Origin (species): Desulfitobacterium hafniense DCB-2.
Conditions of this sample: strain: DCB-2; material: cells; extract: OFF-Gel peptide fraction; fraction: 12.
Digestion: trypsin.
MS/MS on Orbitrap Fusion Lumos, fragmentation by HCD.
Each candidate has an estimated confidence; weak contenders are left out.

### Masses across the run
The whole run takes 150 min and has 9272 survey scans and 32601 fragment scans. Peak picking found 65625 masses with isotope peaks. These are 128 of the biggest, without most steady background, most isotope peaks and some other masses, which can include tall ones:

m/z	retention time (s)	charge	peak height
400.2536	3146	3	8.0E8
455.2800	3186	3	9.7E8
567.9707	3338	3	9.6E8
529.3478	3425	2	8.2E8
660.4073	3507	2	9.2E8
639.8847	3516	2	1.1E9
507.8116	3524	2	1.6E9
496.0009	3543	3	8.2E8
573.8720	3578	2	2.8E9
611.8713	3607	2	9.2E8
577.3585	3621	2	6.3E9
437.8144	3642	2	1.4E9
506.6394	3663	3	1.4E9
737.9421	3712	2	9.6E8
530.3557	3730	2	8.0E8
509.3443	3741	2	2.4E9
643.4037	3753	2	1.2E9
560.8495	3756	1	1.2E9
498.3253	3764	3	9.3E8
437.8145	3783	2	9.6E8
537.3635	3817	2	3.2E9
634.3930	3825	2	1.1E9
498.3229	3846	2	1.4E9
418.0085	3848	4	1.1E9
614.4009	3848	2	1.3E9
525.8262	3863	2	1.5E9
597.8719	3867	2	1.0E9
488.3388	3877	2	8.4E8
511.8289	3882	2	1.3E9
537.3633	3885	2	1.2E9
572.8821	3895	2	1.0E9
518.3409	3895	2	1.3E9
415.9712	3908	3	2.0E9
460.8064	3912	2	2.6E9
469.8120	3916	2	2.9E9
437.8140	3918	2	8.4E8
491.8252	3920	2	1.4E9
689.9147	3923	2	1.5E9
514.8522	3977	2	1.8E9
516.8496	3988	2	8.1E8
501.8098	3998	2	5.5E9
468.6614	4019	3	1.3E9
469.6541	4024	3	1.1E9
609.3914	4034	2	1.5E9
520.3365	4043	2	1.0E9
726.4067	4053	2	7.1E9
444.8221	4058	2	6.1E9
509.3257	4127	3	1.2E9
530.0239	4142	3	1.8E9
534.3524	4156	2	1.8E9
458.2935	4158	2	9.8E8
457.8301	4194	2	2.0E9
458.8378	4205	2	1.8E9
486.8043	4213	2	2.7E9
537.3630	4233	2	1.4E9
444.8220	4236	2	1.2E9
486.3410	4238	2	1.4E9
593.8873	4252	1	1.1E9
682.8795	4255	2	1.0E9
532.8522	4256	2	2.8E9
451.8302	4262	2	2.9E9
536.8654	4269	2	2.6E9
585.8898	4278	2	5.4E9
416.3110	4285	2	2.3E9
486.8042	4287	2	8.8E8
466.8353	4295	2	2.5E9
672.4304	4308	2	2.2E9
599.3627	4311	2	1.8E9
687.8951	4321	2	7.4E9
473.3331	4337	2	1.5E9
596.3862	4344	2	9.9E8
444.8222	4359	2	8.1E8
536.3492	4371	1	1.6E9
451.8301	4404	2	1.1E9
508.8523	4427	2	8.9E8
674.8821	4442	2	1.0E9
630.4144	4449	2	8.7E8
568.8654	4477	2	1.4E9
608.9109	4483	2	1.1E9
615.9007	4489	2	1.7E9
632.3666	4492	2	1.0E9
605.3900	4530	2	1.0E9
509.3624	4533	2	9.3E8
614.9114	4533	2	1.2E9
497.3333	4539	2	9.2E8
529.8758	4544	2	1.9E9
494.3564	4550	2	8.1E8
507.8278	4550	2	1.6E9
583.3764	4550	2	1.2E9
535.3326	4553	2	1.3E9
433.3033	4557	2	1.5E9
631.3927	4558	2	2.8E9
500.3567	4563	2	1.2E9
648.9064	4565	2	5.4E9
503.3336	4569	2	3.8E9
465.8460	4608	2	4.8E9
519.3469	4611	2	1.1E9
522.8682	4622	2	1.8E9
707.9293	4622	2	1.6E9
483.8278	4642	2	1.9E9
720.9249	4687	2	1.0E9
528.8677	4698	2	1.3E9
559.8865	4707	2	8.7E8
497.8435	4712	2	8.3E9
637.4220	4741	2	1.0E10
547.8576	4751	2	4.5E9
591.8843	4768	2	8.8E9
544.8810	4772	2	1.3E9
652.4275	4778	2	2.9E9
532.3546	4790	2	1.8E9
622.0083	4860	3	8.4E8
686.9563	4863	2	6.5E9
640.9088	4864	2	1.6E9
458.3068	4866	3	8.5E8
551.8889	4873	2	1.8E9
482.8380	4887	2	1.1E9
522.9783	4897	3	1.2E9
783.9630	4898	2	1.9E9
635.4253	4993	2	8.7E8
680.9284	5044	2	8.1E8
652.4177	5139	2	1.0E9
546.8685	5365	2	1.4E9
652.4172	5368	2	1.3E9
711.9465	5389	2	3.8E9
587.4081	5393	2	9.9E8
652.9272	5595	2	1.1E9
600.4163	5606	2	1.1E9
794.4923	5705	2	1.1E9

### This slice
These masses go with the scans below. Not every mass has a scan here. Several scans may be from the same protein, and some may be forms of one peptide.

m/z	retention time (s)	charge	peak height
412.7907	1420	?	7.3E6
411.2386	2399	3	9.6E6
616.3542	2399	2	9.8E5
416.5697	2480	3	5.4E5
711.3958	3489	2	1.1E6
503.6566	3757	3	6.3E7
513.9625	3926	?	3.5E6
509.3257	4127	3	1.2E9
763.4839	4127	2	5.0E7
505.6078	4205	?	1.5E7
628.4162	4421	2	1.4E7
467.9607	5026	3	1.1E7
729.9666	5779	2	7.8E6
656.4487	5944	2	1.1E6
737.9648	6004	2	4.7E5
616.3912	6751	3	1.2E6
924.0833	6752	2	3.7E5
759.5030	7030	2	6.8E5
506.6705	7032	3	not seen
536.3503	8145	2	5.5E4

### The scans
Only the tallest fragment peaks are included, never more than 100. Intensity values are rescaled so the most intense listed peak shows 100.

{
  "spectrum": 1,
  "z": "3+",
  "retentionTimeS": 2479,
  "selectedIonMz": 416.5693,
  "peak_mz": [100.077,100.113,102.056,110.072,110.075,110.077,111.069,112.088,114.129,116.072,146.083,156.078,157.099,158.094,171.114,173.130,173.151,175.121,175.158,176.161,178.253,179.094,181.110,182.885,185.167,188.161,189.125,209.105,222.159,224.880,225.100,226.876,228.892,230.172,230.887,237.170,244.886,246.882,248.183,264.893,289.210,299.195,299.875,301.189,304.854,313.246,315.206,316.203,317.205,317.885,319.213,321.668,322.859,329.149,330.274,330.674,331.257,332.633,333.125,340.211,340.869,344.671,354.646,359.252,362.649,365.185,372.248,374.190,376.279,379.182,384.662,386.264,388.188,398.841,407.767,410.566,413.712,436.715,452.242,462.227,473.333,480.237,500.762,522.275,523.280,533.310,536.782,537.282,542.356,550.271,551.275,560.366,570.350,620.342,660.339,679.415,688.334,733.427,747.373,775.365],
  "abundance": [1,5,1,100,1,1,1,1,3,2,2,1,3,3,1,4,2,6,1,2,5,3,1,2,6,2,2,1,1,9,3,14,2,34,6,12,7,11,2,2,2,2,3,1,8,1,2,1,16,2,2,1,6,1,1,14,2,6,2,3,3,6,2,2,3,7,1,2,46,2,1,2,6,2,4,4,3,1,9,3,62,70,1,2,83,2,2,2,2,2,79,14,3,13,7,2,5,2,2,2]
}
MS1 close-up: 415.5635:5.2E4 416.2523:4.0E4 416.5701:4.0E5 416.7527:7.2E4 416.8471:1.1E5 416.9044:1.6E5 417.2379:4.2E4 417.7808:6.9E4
Assignments: 110.07 imm(H) | 181.11 internal AH-28 | 209.11 internal AH | 225.10 internal HS | 230.17 intact tag | 237.17 y2^2 | 289.21 a1 | 317.21 b1 | 340.21 y4-18^2 | 344.67 b4^2 | 359.25 y1-17 | 376.28 y1 | 379.18 b5-18^2 | 388.19 b5^2 | 410.57 p-18^3 | 436.72 b6^2 | 452.24 a2 | 462.23 b2-18 | 473.33 y2 | 480.24 b2 | 523.28 a3 | 542.36 y3-18 | 551.28 b3 | 560.37 y3 | 660.34 a4 | 679.42 y4-18 | 688.33 b4 | 747.37 a5 | 775.37 b5
Assignment: (+229.16)-SM(+31.99)AHSPK(+229.16) [90%]
From: Phospho-2-dehydro-3-deoxyheptonate aldolase (Dhaf_1152, B8G0Z6)

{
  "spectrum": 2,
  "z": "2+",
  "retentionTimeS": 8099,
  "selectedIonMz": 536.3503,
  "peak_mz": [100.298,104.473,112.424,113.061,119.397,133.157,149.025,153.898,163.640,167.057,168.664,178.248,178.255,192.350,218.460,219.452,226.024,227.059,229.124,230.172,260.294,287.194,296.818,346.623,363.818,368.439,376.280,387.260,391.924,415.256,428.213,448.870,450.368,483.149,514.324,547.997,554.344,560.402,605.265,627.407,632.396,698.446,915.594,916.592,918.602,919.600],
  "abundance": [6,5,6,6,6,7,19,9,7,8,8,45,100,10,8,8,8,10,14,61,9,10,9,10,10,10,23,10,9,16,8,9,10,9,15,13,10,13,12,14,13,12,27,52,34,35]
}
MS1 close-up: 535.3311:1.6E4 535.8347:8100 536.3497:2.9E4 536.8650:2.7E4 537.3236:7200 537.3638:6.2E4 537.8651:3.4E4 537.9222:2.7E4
Assignments: none made
Assignment: unidentified

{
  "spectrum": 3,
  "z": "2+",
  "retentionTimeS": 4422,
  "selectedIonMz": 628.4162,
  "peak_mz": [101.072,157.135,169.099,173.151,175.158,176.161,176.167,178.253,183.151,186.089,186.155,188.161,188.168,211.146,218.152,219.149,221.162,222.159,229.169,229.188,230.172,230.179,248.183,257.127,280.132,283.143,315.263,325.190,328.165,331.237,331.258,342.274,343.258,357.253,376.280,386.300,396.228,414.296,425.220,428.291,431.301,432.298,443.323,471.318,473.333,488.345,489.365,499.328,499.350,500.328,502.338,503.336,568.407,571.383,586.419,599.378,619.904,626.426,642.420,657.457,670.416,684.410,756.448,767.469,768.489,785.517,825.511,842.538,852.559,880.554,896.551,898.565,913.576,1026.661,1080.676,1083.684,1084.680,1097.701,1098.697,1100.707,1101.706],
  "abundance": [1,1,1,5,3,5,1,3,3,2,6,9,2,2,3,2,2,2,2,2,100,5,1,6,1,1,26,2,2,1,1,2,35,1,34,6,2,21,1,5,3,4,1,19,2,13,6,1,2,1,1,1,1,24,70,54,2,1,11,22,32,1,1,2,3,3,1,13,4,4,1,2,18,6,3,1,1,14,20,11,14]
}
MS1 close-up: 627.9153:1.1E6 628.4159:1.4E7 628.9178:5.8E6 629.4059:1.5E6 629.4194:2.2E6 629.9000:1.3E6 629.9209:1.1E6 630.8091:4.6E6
Assignments: 101.07 imm(Q) | 169.10 internal AP | 183.15 internal PL-28 | 186.09 internal GQ | 211.15 internal PL | 230.17 intact tag | 257.13 internal AGQ | 315.26 a1 | 328.17 internal AGQA | 343.26 b1 | 376.28 y1 | 386.30 a2 | 414.30 b2 | 443.32 a3 | 471.32 b3 | 489.37 y2 | 568.41 y3-18 | 571.38 a4 | 586.42 y3 | 599.38 b4 | 619.90 p-17^2 | 642.42 a5 | 657.46 y4 | 670.42 b5 | 767.47 b6 | 768.49 y5-17 | 785.52 y5 | 825.51 y6-17 | 842.54 y6 | 852.56 a7 | 880.55 b7 | 896.55 y7-17 | 913.58 y7
Assignment: (+229.16)-LAGQAPLK(+229.16) [99%]
From: Putative RNA methylase (Dhaf_3242, B8G1K8)

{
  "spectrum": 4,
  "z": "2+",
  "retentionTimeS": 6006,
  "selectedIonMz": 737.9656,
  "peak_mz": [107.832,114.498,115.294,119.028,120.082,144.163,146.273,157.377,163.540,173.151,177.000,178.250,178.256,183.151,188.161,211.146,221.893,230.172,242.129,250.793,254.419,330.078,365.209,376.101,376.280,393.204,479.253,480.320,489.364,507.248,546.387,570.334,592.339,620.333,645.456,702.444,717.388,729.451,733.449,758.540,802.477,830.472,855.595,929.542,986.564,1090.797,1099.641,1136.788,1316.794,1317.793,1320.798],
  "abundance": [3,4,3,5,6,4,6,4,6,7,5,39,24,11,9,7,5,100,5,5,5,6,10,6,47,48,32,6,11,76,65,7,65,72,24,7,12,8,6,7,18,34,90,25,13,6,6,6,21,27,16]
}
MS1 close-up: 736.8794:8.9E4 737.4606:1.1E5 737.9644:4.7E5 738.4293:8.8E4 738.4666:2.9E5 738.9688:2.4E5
Assignments: 183.15 internal LP-28 | 211.15 internal LP | 230.17 intact tag | 365.21 a1 | 376.28 y1 | 393.20 b1 | 479.25 a2 | 480.32 internal PLVGL | 489.36 y2 | 507.25 b2 | 546.39 y3 | 592.34 a3 | 620.33 b3 | 645.46 y4 | 717.39 b4 | 729.45 p-17^2 | 758.54 y5 | 802.48 a5 | 830.47 b5 | 855.60 y6 | 929.54 b6 | 986.56 b7 | 1099.64 b8
Assignment: (+229.16)-M(+31.99)NLPLVGLK(+229.16) [90%]
From: Phospho-2-dehydro-3-deoxyheptonate aldolase (Dhaf_1152, B8G0Z6)

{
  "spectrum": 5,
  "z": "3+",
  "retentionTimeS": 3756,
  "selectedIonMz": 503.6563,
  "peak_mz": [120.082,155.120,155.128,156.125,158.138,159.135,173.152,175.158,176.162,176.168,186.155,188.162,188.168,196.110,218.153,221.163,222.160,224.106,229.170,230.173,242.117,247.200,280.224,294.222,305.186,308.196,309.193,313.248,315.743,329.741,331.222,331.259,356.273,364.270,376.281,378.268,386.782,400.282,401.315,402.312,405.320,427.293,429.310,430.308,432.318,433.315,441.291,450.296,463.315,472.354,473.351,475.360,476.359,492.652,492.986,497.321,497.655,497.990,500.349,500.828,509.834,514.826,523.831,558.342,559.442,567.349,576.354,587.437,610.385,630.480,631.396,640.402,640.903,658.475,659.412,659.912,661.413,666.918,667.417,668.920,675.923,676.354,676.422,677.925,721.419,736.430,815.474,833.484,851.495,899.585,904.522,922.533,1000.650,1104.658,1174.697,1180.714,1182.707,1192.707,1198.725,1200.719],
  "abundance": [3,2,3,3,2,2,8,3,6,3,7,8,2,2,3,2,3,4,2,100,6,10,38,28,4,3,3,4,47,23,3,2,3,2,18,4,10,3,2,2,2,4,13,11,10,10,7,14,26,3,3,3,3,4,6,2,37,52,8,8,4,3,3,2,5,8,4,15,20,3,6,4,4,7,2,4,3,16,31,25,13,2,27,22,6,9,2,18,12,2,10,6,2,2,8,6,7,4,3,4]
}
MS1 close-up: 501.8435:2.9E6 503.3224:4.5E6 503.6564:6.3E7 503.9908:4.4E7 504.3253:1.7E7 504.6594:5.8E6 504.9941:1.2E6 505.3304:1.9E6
Assignments: 120.08 imm(F) | 230.17 intact tag | 294.22 b1^2 | 329.74 b2^2 | 376.28 y1 | 441.29 b4-18^2 | 450.30 b4^2 | 463.32 y2 | 497.66 p-18^3 | 497.99 p-18^3+i | 514.83 b5-18^2 | 523.83 b5^2 | 558.34 b6-18^2 | 559.44 a1 | 567.35 b6^2 | 587.44 b1 | 610.39 y3 | 630.48 a2 | 658.48 b2 | 721.42 y4-17 | 833.48 y5-18 | 851.50 y5 | 899.59 b4 | 904.52 y6-18 | 922.53 y6
Assignment: (+229.16)-K(+229.16)AP(+15.99)QFSK(+229.16) [55%]
From: Small ribosomal subunit protein uS9 (rpsI, B8FW05), if the peptide is right

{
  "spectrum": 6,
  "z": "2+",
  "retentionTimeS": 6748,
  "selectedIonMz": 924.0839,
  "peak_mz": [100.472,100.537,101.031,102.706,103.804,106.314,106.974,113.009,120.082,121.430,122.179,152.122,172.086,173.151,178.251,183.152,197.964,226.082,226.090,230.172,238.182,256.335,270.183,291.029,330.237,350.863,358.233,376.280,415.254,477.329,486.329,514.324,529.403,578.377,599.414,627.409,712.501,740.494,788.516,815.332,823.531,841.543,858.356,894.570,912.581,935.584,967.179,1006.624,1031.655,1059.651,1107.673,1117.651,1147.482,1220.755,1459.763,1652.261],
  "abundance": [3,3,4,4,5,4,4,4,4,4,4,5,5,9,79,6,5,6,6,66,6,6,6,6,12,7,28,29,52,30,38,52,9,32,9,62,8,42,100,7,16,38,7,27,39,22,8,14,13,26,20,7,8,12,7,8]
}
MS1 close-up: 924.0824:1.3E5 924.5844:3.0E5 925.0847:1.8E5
Assignments: 120.08 imm(F) | 230.17 intact tag | 270.18 internal GVL | 330.24 a1 | 358.23 b1 | 376.28 y1 | 415.25 b2 | 477.33 y2 | 486.33 a3 | 514.32 b3 | 578.38 y3 | 599.41 a4 | 627.41 b4 | 712.50 a5 | 740.49 b5 | 788.52 y5 | 823.53 b6-18 | 841.54 b6 | 894.57 b7-18 | 912.58 b7 | 935.58 y6 | 1006.62 y7 | 1031.66 a8 | 1059.65 b8 | 1107.67 y8 | 1220.76 y9
Assignment: (+229.16)-QGVLLTAFPLTTK(+229.16) [99%]
From: PF13835 domain protein (Dhaf_0669, B8FVU8)

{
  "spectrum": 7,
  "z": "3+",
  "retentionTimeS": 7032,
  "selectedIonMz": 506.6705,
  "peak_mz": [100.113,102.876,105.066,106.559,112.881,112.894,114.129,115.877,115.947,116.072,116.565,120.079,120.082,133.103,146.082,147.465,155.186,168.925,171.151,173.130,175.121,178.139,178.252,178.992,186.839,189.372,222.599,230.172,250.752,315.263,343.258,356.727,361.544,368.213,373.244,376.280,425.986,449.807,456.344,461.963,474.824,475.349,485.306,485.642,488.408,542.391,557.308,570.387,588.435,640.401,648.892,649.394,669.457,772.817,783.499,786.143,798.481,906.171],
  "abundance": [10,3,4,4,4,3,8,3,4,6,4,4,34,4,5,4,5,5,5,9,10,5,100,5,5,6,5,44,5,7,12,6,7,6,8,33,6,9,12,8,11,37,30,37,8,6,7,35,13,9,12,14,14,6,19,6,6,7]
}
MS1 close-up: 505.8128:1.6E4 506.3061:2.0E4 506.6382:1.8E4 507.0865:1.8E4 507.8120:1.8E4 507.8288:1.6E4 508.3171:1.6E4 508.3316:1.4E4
Assignments: 120.08 imm(F) | 230.17 intact tag | 315.26 a1 | 343.26 b1 | 376.28 y1 | 456.34 b2 | 475.35 y2 | 542.39 a3 | 570.39 b3 | 588.44 y3 | 669.46 b4 | 783.50 b5
Assignment: (+229.16)-LLNVNFLVK(+229.16) [99%]
From: PF13835 domain protein (Dhaf_0669, B8FVU8)

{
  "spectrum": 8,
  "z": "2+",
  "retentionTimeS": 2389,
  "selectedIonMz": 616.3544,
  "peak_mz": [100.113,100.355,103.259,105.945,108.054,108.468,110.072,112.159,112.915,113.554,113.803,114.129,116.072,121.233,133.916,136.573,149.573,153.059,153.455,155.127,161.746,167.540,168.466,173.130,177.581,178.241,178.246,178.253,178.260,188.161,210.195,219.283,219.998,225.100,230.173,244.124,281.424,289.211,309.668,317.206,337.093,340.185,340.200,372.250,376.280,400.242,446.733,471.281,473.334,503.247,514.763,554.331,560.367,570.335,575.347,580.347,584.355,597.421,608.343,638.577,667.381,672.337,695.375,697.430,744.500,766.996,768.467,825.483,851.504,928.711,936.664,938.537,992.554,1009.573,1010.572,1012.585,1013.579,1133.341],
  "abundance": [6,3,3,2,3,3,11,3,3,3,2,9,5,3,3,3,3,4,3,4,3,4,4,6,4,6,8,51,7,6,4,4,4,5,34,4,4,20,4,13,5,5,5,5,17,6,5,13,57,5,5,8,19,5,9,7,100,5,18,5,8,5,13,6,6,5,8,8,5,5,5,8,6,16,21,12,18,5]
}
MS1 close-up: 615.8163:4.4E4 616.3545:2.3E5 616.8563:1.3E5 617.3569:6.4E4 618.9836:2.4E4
Compared with scan 1, this peptide measures about 15.99 Da lighter. Shared peaks include scan 1's b1, y1, y2 and y3. Shifted by that mass: that scan's b4 to 672.34.
Assignments: 110.07 imm(H) | 230.17 intact tag | 289.21 a1 | 317.21 b1 | 376.28 y1 | 400.24 b2-64 | 471.28 b3-64 | 473.33 y2 | 560.37 y3 | 584.36 p-64^2 | 608.34 b4-64 | 672.34 b4 | 695.38 b5-64 | 697.43 y4 | 768.47 y5 | 851.50 y6-64
Assignment: (+229.16)-SM(+15.99)AHSPK(+229.16) [99%]
From: Phospho-2-dehydro-3-deoxyheptonate aldolase (Dhaf_1152, B8G0Z6)

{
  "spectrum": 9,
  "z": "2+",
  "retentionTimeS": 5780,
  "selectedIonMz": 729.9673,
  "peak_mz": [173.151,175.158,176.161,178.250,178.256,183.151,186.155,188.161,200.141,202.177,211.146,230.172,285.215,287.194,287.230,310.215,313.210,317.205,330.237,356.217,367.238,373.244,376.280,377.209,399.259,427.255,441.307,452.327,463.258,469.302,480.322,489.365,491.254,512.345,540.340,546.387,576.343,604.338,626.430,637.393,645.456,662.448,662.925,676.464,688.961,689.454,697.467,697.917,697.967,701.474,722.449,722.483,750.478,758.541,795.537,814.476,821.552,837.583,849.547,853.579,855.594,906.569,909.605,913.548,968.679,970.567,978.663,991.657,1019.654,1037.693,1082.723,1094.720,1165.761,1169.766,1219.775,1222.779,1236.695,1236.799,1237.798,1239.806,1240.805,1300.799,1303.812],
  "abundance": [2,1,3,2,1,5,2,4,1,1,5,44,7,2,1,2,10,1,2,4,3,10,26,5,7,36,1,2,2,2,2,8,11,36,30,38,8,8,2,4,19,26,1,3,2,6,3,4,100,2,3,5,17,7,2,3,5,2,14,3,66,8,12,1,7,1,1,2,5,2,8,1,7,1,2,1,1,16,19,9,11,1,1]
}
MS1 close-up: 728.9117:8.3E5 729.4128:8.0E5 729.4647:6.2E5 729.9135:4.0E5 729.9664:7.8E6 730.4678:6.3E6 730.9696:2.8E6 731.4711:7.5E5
Against scan 4, this peptide measures about 16.00 Da lighter. Recurring here: that scan's y1, y2, y3, y4, y5 and y6. Moved by the same mass: scan 4's b1 to 377.21, b2 to 491.25, b3 to 604.34, b5 to 814.48, b6 to 913.55.
Assignments: 230.17 intact tag | 310.22 internal PLV | 367.24 internal PLVG | 376.28 y1 | 377.21 b1 | 427.26 b2-64 | 463.26 a2 | 480.32 internal PLVGL | 489.37 y2 | 491.25 b2 | 540.34 b3-64 | 546.39 y3 | 576.34 a3 | 604.34 b3 | 637.39 b4-64 | 645.46 y4 | 697.97 p-64^2 | 750.48 b5-64 | 758.54 y5 | 814.48 b5 | 849.55 b6-64 | 855.59 y6 | 906.57 b7-64 | 913.55 b6 | 968.68 y7 | 970.57 b7 | 1019.65 b8-64 | 1082.72 y8
Assignment: (+229.16)-M(+15.99)NLPLVGLK(+229.16) [99%]
From: Phospho-2-dehydro-3-deoxyheptonate aldolase (Dhaf_1152, B8G0Z6)

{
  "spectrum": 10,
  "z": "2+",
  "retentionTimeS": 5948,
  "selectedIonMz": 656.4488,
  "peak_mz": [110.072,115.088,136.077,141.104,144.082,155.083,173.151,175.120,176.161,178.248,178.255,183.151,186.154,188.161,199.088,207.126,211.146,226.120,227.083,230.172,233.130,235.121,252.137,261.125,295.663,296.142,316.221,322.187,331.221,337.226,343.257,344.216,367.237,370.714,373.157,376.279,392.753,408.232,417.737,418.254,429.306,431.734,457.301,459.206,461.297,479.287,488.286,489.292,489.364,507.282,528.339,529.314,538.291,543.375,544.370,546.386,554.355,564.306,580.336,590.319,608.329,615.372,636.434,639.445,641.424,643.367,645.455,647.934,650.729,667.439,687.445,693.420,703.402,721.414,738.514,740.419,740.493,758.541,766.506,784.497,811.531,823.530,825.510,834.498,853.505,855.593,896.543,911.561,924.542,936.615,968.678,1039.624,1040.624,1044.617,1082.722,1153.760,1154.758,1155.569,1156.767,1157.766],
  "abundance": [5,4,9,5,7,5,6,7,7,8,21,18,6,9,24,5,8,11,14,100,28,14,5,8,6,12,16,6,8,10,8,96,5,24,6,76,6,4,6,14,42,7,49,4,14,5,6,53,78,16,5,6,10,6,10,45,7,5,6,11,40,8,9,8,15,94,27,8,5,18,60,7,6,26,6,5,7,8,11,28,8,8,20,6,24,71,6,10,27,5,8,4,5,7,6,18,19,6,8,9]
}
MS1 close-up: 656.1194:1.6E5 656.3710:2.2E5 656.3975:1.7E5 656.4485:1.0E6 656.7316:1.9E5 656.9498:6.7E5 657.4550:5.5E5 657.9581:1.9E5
Compared with scan 9, this peptide measures about 147.04 Da lighter. The peaks in common include scan 9's y1, y2, y3, y4, y5, y6 and y7. Shifted by that mass: that scan's b2 to 344.22 (b1 here), b3 to 457.30 (b2 here), b5 to 667.44 (b4 here), b6 to 766.51 (b5 here), b7 to 823.53 (b6 here).
Assignments: 230.17 intact tag | 316.22 a1 | 344.22 b1 | 367.24 internal PLVG | 376.28 y1 | 429.31 a2 | 457.30 b2 | 489.36 y2 | 546.39 y3 | 554.36 b3 | 639.45 a4 | 645.46 y4 | 647.93 p-17^2 | 667.44 b4 | 738.51 a5 | 758.54 y5 | 766.51 b5 | 823.53 b6 | 855.59 y6 | 936.62 b7 | 968.68 y7
Assignment: (+229.16)-NLPLVGLK(+229.16) [99%]
From: Phospho-2-dehydro-3-deoxyheptonate aldolase (Dhaf_1152, B8G0Z6)

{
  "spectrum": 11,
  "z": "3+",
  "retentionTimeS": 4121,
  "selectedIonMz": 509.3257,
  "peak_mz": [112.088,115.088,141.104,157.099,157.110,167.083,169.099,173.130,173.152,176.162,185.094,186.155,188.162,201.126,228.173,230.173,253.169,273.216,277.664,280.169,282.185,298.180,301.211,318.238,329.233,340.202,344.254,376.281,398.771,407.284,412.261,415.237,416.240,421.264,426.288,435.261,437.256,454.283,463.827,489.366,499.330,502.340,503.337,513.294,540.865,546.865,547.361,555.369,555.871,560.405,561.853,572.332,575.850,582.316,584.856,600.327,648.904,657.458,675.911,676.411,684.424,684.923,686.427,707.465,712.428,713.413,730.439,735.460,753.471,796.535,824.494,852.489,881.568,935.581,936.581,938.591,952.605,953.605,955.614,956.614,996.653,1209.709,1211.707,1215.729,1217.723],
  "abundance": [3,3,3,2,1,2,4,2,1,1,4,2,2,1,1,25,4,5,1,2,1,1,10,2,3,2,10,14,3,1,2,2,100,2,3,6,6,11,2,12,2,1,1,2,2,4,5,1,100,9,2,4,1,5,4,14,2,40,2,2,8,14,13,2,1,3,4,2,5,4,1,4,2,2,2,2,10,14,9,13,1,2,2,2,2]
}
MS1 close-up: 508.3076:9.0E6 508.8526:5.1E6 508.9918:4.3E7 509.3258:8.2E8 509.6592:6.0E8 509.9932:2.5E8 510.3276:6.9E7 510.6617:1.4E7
Assignments: 112.09 imm(R-17) | 141.10 internal PA-28 | 157.10 internal PS-28 | 167.08 internal PS-18 | 169.10 internal PA | 173.13 internal SL-28 | 185.09 internal PS | 201.13 internal SL | 230.17 intact tag | 273.22 a1 | 280.17 internal PSL-18 | 282.19 internal PAL | 298.18 internal PSL | 301.21 b1 | 329.23 y4^2 | 376.28 y1 | 398.77 y5-17^2 | 407.28 y5^2 | 416.24 b2 | 435.26 b6^2 | 454.28 internal PSLR | 463.83 y6^2 | 489.37 y2 | 513.29 b3 | 546.87 y8-18^2 | 547.36 y8-17^2 | 555.87 y8^2 | 560.41 y3 | 572.33 a4 | 575.85 b9^2 | 582.32 b4-18 | 600.33 b4 | 657.46 y4 | 713.41 b5 | 796.54 y5-17 | 852.49 b6-17 | 996.65 y7-17
Assignment: (+229.16)-ADPSLRPALK(+229.16) [99%]
From: Small ribosomal subunit protein uS9 (rpsI, B8FW05)

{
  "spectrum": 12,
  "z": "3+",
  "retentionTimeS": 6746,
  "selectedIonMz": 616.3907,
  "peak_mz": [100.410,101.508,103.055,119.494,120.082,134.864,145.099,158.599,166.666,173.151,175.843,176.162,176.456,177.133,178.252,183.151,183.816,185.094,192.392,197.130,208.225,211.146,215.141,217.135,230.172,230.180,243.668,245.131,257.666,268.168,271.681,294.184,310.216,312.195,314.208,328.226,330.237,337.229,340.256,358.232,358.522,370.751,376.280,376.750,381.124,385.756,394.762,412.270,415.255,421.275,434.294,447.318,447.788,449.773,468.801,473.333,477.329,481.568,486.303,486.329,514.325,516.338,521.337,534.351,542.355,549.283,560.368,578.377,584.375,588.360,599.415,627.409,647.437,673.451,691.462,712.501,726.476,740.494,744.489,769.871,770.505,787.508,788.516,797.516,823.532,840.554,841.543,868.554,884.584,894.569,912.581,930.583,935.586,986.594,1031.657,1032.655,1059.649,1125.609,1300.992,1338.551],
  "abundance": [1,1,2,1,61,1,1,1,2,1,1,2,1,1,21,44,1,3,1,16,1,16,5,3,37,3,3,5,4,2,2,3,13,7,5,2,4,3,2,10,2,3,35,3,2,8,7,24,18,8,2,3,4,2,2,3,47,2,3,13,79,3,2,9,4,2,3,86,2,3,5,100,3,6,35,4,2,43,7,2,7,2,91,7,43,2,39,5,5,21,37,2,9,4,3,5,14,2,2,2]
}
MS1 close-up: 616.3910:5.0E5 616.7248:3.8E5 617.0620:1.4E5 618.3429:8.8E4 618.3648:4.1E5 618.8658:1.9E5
Same neutral mass as scan 6, in a different charge state and at about the same time. Recurring here: scan 6's b6, b7, b8, y1, y2, y3, y5 and y6.
Assignments: 120.08 imm(F) | 183.15 internal PL-28 | 197.13 internal LT-18 | 211.15 internal PL | 215.14 internal LT | 217.14 internal FP-28 | 230.17 intact tag | 245.13 internal FP | 294.18 internal PLT-18 | 310.22 internal LLT-18 | 312.20 internal PLT | 328.23 internal LLT | 330.24 a1 | 337.23 y4-18^2 | 358.23 b1 | 376.28 y1 | 385.76 y5-18^2 | 394.76 y5^2 | 415.26 b2 | 477.33 y2 | 486.33 a3 | 514.33 b3 | 560.37 y3-18 | 578.38 y3 | 599.42 a4 | 627.41 b4 | 673.45 y4-18 | 691.46 y4 | 712.50 a5 | 740.49 b5 | 770.51 y5-18 | 788.52 y5 | 823.53 b6-18 | 841.54 b6 | 884.58 a7 | 894.57 b7-18 | 912.58 b7 | 935.59 y6 | 1031.66 a8 | 1059.65 b8
Assignment: (+229.16)-QGVLLTAFPLTTK(+229.16) [99%]
From: PF13835 domain protein (Dhaf_0669, B8FVU8)

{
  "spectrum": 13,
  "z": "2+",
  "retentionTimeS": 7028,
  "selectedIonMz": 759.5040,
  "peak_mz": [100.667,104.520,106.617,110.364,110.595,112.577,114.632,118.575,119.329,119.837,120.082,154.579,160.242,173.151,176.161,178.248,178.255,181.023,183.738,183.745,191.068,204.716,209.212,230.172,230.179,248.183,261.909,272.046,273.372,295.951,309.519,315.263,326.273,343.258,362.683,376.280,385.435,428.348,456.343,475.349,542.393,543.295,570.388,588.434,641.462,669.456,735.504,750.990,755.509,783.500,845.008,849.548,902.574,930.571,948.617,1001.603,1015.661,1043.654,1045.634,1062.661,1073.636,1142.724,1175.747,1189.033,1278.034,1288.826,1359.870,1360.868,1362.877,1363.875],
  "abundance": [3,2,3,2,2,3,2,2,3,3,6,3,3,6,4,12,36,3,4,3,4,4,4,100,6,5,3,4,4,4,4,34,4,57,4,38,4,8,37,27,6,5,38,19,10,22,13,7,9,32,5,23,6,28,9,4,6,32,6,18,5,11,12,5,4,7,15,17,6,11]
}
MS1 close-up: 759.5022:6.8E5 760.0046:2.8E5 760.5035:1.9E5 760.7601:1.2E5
Same neutral mass as scan 7, in a different charge state and at about the same time. The peaks in common include scan 7's b1, b2, b3, b4, b5, y1, y2 and y3.
Assignments: 120.08 imm(F) | 230.17 intact tag | 315.26 a1 | 343.26 b1 | 376.28 y1 | 428.35 a2 | 456.34 b2 | 475.35 y2 | 542.39 a3 | 570.39 b3 | 588.43 y3 | 641.46 a4 | 669.46 b4 | 735.50 y4 | 750.99 p-17^2 | 755.51 a5 | 783.50 b5 | 849.55 y5 | 902.57 a6 | 930.57 b6 | 948.62 y6 | 1015.66 a7 | 1043.65 b7 | 1045.63 y7-17 | 1062.66 y7 | 1142.72 b8 | 1175.75 y8
Assignment: (+229.16)-LLNVNFLVK(+229.16) [99%]
From: PF13835 domain protein (Dhaf_0669, B8FVU8)

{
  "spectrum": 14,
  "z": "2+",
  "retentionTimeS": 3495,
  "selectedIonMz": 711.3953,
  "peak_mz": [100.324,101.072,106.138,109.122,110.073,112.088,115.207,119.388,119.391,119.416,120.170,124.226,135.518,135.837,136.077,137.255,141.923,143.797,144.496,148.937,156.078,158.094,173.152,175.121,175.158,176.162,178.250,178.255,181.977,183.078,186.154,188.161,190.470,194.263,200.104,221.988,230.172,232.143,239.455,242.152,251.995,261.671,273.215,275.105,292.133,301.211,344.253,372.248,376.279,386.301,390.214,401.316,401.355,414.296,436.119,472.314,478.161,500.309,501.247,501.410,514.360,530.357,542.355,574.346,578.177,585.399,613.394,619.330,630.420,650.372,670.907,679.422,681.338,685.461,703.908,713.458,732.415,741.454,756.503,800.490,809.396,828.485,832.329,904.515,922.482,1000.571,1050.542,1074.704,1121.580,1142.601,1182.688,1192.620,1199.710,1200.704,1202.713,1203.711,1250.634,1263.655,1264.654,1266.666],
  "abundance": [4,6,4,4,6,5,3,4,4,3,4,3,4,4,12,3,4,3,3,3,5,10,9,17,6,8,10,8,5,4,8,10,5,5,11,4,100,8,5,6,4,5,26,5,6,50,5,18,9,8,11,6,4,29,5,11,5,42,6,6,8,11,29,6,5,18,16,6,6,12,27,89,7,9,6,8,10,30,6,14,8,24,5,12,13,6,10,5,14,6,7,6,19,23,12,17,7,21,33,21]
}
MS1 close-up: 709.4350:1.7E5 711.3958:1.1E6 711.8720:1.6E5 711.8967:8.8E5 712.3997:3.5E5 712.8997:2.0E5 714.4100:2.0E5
Assignments: 101.07 imm(Q) | 112.09 imm(R-17) | 136.08 imm(Y) | 158.09 y1-17 | 175.12 y1 | 230.17 intact tag | 232.14 y2 | 273.22 a1 | 301.21 b1 | 344.25 a2 | 372.25 b2 | 390.21 y4 | 472.31 a3 | 500.31 b3 | 501.25 y5-17 | 585.40 a4 | 613.39 b4 | 681.34 y6 | 713.46 a5 | 741.45 b5 | 809.40 y7 | 904.52 b6 | 922.48 y8 | 1050.54 y9 | 1121.58 y10
Assignment: (+229.16)-AAQLQYQGTGR [99%]
From: Small ribosomal subunit protein uS9 (rpsI, B8FW05)

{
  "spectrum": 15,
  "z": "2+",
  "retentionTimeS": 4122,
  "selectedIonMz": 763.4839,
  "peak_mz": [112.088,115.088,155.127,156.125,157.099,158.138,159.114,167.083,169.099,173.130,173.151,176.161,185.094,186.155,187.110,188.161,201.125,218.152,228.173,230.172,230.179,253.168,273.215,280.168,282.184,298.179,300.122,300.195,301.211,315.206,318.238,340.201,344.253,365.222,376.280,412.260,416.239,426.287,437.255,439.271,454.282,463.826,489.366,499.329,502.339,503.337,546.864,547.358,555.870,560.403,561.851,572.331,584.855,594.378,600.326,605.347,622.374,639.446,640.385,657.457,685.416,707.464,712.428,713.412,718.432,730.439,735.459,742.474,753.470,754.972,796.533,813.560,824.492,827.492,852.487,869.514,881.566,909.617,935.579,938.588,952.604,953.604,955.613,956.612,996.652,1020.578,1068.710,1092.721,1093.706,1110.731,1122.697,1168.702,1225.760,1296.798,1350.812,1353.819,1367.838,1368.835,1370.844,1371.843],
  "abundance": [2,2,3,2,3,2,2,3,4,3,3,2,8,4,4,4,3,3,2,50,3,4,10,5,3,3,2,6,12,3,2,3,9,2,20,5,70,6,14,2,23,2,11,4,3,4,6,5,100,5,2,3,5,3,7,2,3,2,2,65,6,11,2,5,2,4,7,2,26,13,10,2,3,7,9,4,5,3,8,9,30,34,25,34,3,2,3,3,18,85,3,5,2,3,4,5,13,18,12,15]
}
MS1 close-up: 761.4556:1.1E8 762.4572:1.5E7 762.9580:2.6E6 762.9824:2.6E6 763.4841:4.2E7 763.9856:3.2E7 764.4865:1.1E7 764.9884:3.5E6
Same neutral mass as scan 11, in a different charge state and at about the same time. Shared peaks include that scan's b4, b5, y1, y2, y3, y4, y6^2 and y8^2.
Assignments: 112.09 imm(R-17) | 157.10 internal PS-28 | 167.08 internal PS-18 | 169.10 internal PA | 173.13 internal SL-28 | 185.09 internal PS | 201.13 internal SL | 230.17 intact tag | 273.22 a1 | 280.17 internal PSL-18 | 282.18 internal PAL | 298.18 internal PSL | 300.12 internal DPS | 301.21 b1 | 376.28 y1 | 416.24 b2 | 454.28 internal PSLR | 463.83 y6^2 | 489.37 y2 | 546.86 y8-18^2 | 547.36 y8-17^2 | 555.87 y8^2 | 560.40 y3 | 572.33 a4 | 600.33 b4 | 622.37 internal PSLRPA | 639.45 y4-18 | 657.46 y4 | 685.42 a5 | 713.41 b5 | 754.97 p-17^2 | 796.53 y5-17 | 813.56 y5 | 852.49 b6-17 | 869.51 b6 | 909.62 y6-17 | 996.65 y7-17 | 1020.58 b8-17 | 1092.72 y8-18 | 1093.71 y8-17 | 1110.73 y8 | 1225.76 y9
Assignment: (+229.16)-ADPSLRPALK(+229.16) [99%]
From: Small ribosomal subunit protein uS9 (rpsI, B8FW05)

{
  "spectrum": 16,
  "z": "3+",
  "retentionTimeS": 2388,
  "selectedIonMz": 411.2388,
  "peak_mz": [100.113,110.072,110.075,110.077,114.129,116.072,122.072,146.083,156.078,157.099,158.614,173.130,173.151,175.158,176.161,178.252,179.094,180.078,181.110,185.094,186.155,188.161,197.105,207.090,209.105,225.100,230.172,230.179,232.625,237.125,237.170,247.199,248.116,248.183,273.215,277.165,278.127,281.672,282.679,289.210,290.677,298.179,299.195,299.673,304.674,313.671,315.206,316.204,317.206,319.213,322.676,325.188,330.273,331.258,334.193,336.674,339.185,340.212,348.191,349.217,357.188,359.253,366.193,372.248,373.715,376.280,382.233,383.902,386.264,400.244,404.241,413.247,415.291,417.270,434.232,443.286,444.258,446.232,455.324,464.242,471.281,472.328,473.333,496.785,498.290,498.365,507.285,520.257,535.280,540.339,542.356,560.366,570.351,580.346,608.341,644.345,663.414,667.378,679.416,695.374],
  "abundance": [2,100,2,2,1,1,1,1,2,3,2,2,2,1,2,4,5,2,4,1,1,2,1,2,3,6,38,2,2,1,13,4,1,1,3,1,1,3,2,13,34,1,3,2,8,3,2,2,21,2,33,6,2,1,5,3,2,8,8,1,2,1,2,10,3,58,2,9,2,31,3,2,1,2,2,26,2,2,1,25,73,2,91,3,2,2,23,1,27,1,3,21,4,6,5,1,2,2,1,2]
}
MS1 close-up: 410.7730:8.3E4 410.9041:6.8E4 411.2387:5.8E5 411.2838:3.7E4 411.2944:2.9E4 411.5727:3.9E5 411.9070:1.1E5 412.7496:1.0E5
Same neutral mass as scan 8, at another charge and at about the same time. Shared peaks include scan 8's b1, y1, y2 and y3.
Assignments: 110.07 imm(H) | 157.10 internal SP-28 | 181.11 internal AH-28 | 185.09 internal SP | 197.11 internal HS-28 | 207.09 internal HS-18 | 209.11 internal AH | 225.10 internal HS | 230.17 intact tag | 237.17 y2^2 | 289.21 a1 | 317.21 b1 | 336.67 b4^2 | 340.21 y4-18^2 | 349.22 y4^2 | 359.25 y1-17 | 376.28 y1 | 400.24 b2-64 | 446.23 b2-18 | 455.32 y2-18 | 464.24 b2 | 471.28 b3-64 | 473.33 y2 | 507.29 a3 | 535.28 b3 | 542.36 y3-18 | 560.37 y3 | 608.34 b4-64 | 679.42 y4-18 | 695.37 b5-64
Assignment: (+229.16)-SM(+15.99)AHSPK(+229.16) [99%]
From: Phospho-2-dehydro-3-deoxyheptonate aldolase (Dhaf_1152, B8G0Z6)

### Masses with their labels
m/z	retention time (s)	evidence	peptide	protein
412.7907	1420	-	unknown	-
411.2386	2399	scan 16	(+229.16)-SM(+15.99)AHSPK(+229.16)	Phospho-2-dehydro-3-deoxyheptonate aldolase (B8G0Z6)
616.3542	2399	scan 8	(+229.16)-SM(+15.99)AHSPK(+229.16)	Phospho-2-dehydro-3-deoxyheptonate aldolase (B8G0Z6)
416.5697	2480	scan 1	(+229.16)-SM(+31.99)AHSPK(+229.16)	Phospho-2-dehydro-3-deoxyheptonate aldolase (B8G0Z6)
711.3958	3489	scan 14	(+229.16)-AAQLQYQGTGR	rpsI
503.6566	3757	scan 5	(+229.16)-K(+229.16)AP(+15.99)QFSK(+229.16) (uncertain)	rpsI, if the peptide is right
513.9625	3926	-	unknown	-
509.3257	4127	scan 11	(+229.16)-ADPSLRPALK(+229.16)	rpsI
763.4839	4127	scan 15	(+229.16)-ADPSLRPALK(+229.16)	rpsI
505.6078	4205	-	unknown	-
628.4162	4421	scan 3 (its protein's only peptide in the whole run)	(+229.16)-LAGQAPLK(+229.16)	Putative RNA methylase (B8G1K8) (rests on one peptide)
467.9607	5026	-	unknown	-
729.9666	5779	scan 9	(+229.16)-M(+15.99)NLPLVGLK(+229.16)	Phospho-2-dehydro-3-deoxyheptonate aldolase (B8G0Z6)
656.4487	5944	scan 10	(+229.16)-NLPLVGLK(+229.16)	Phospho-2-dehydro-3-deoxyheptonate aldolase (B8G0Z6)
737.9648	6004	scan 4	(+229.16)-M(+31.99)NLPLVGLK(+229.16)	Phospho-2-dehydro-3-deoxyheptonate aldolase (B8G0Z6)
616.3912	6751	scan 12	(+229.16)-QGVLLTAFPLTTK(+229.16)	PF13835 domain protein (B8FVU8)
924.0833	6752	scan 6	(+229.16)-QGVLLTAFPLTTK(+229.16)	PF13835 domain protein (B8FVU8)
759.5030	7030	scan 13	(+229.16)-LLNVNFLVK(+229.16)	PF13835 domain protein (B8FVU8)
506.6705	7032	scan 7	(+229.16)-LLNVNFLVK(+229.16)	PF13835 domain protein (B8FVU8)
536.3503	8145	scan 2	unknown	-

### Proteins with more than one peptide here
- Scans 1, 4, 8, 9, 10 and 16: 3 peptides of Phospho-2-dehydro-3-deoxyheptonate aldolase (Dhaf_1152, B8G0Z6). These scans cover residues 1-9 and 268-274 of its 275 residues.
- Scans 6, 7, 12 and 13: 2 peptides of PF13835 domain protein (Dhaf_0669, B8FVU8). These scans cover residues 20-28 and 98-110 of its 202 residues.
- Scans 11, 14 and 15: 2 peptides of Small ribosomal subunit protein uS9 (rpsI, B8FW05). These scans cover residues 2-12 and 91-100 of its 131 residues. Scan 5 may belong here too.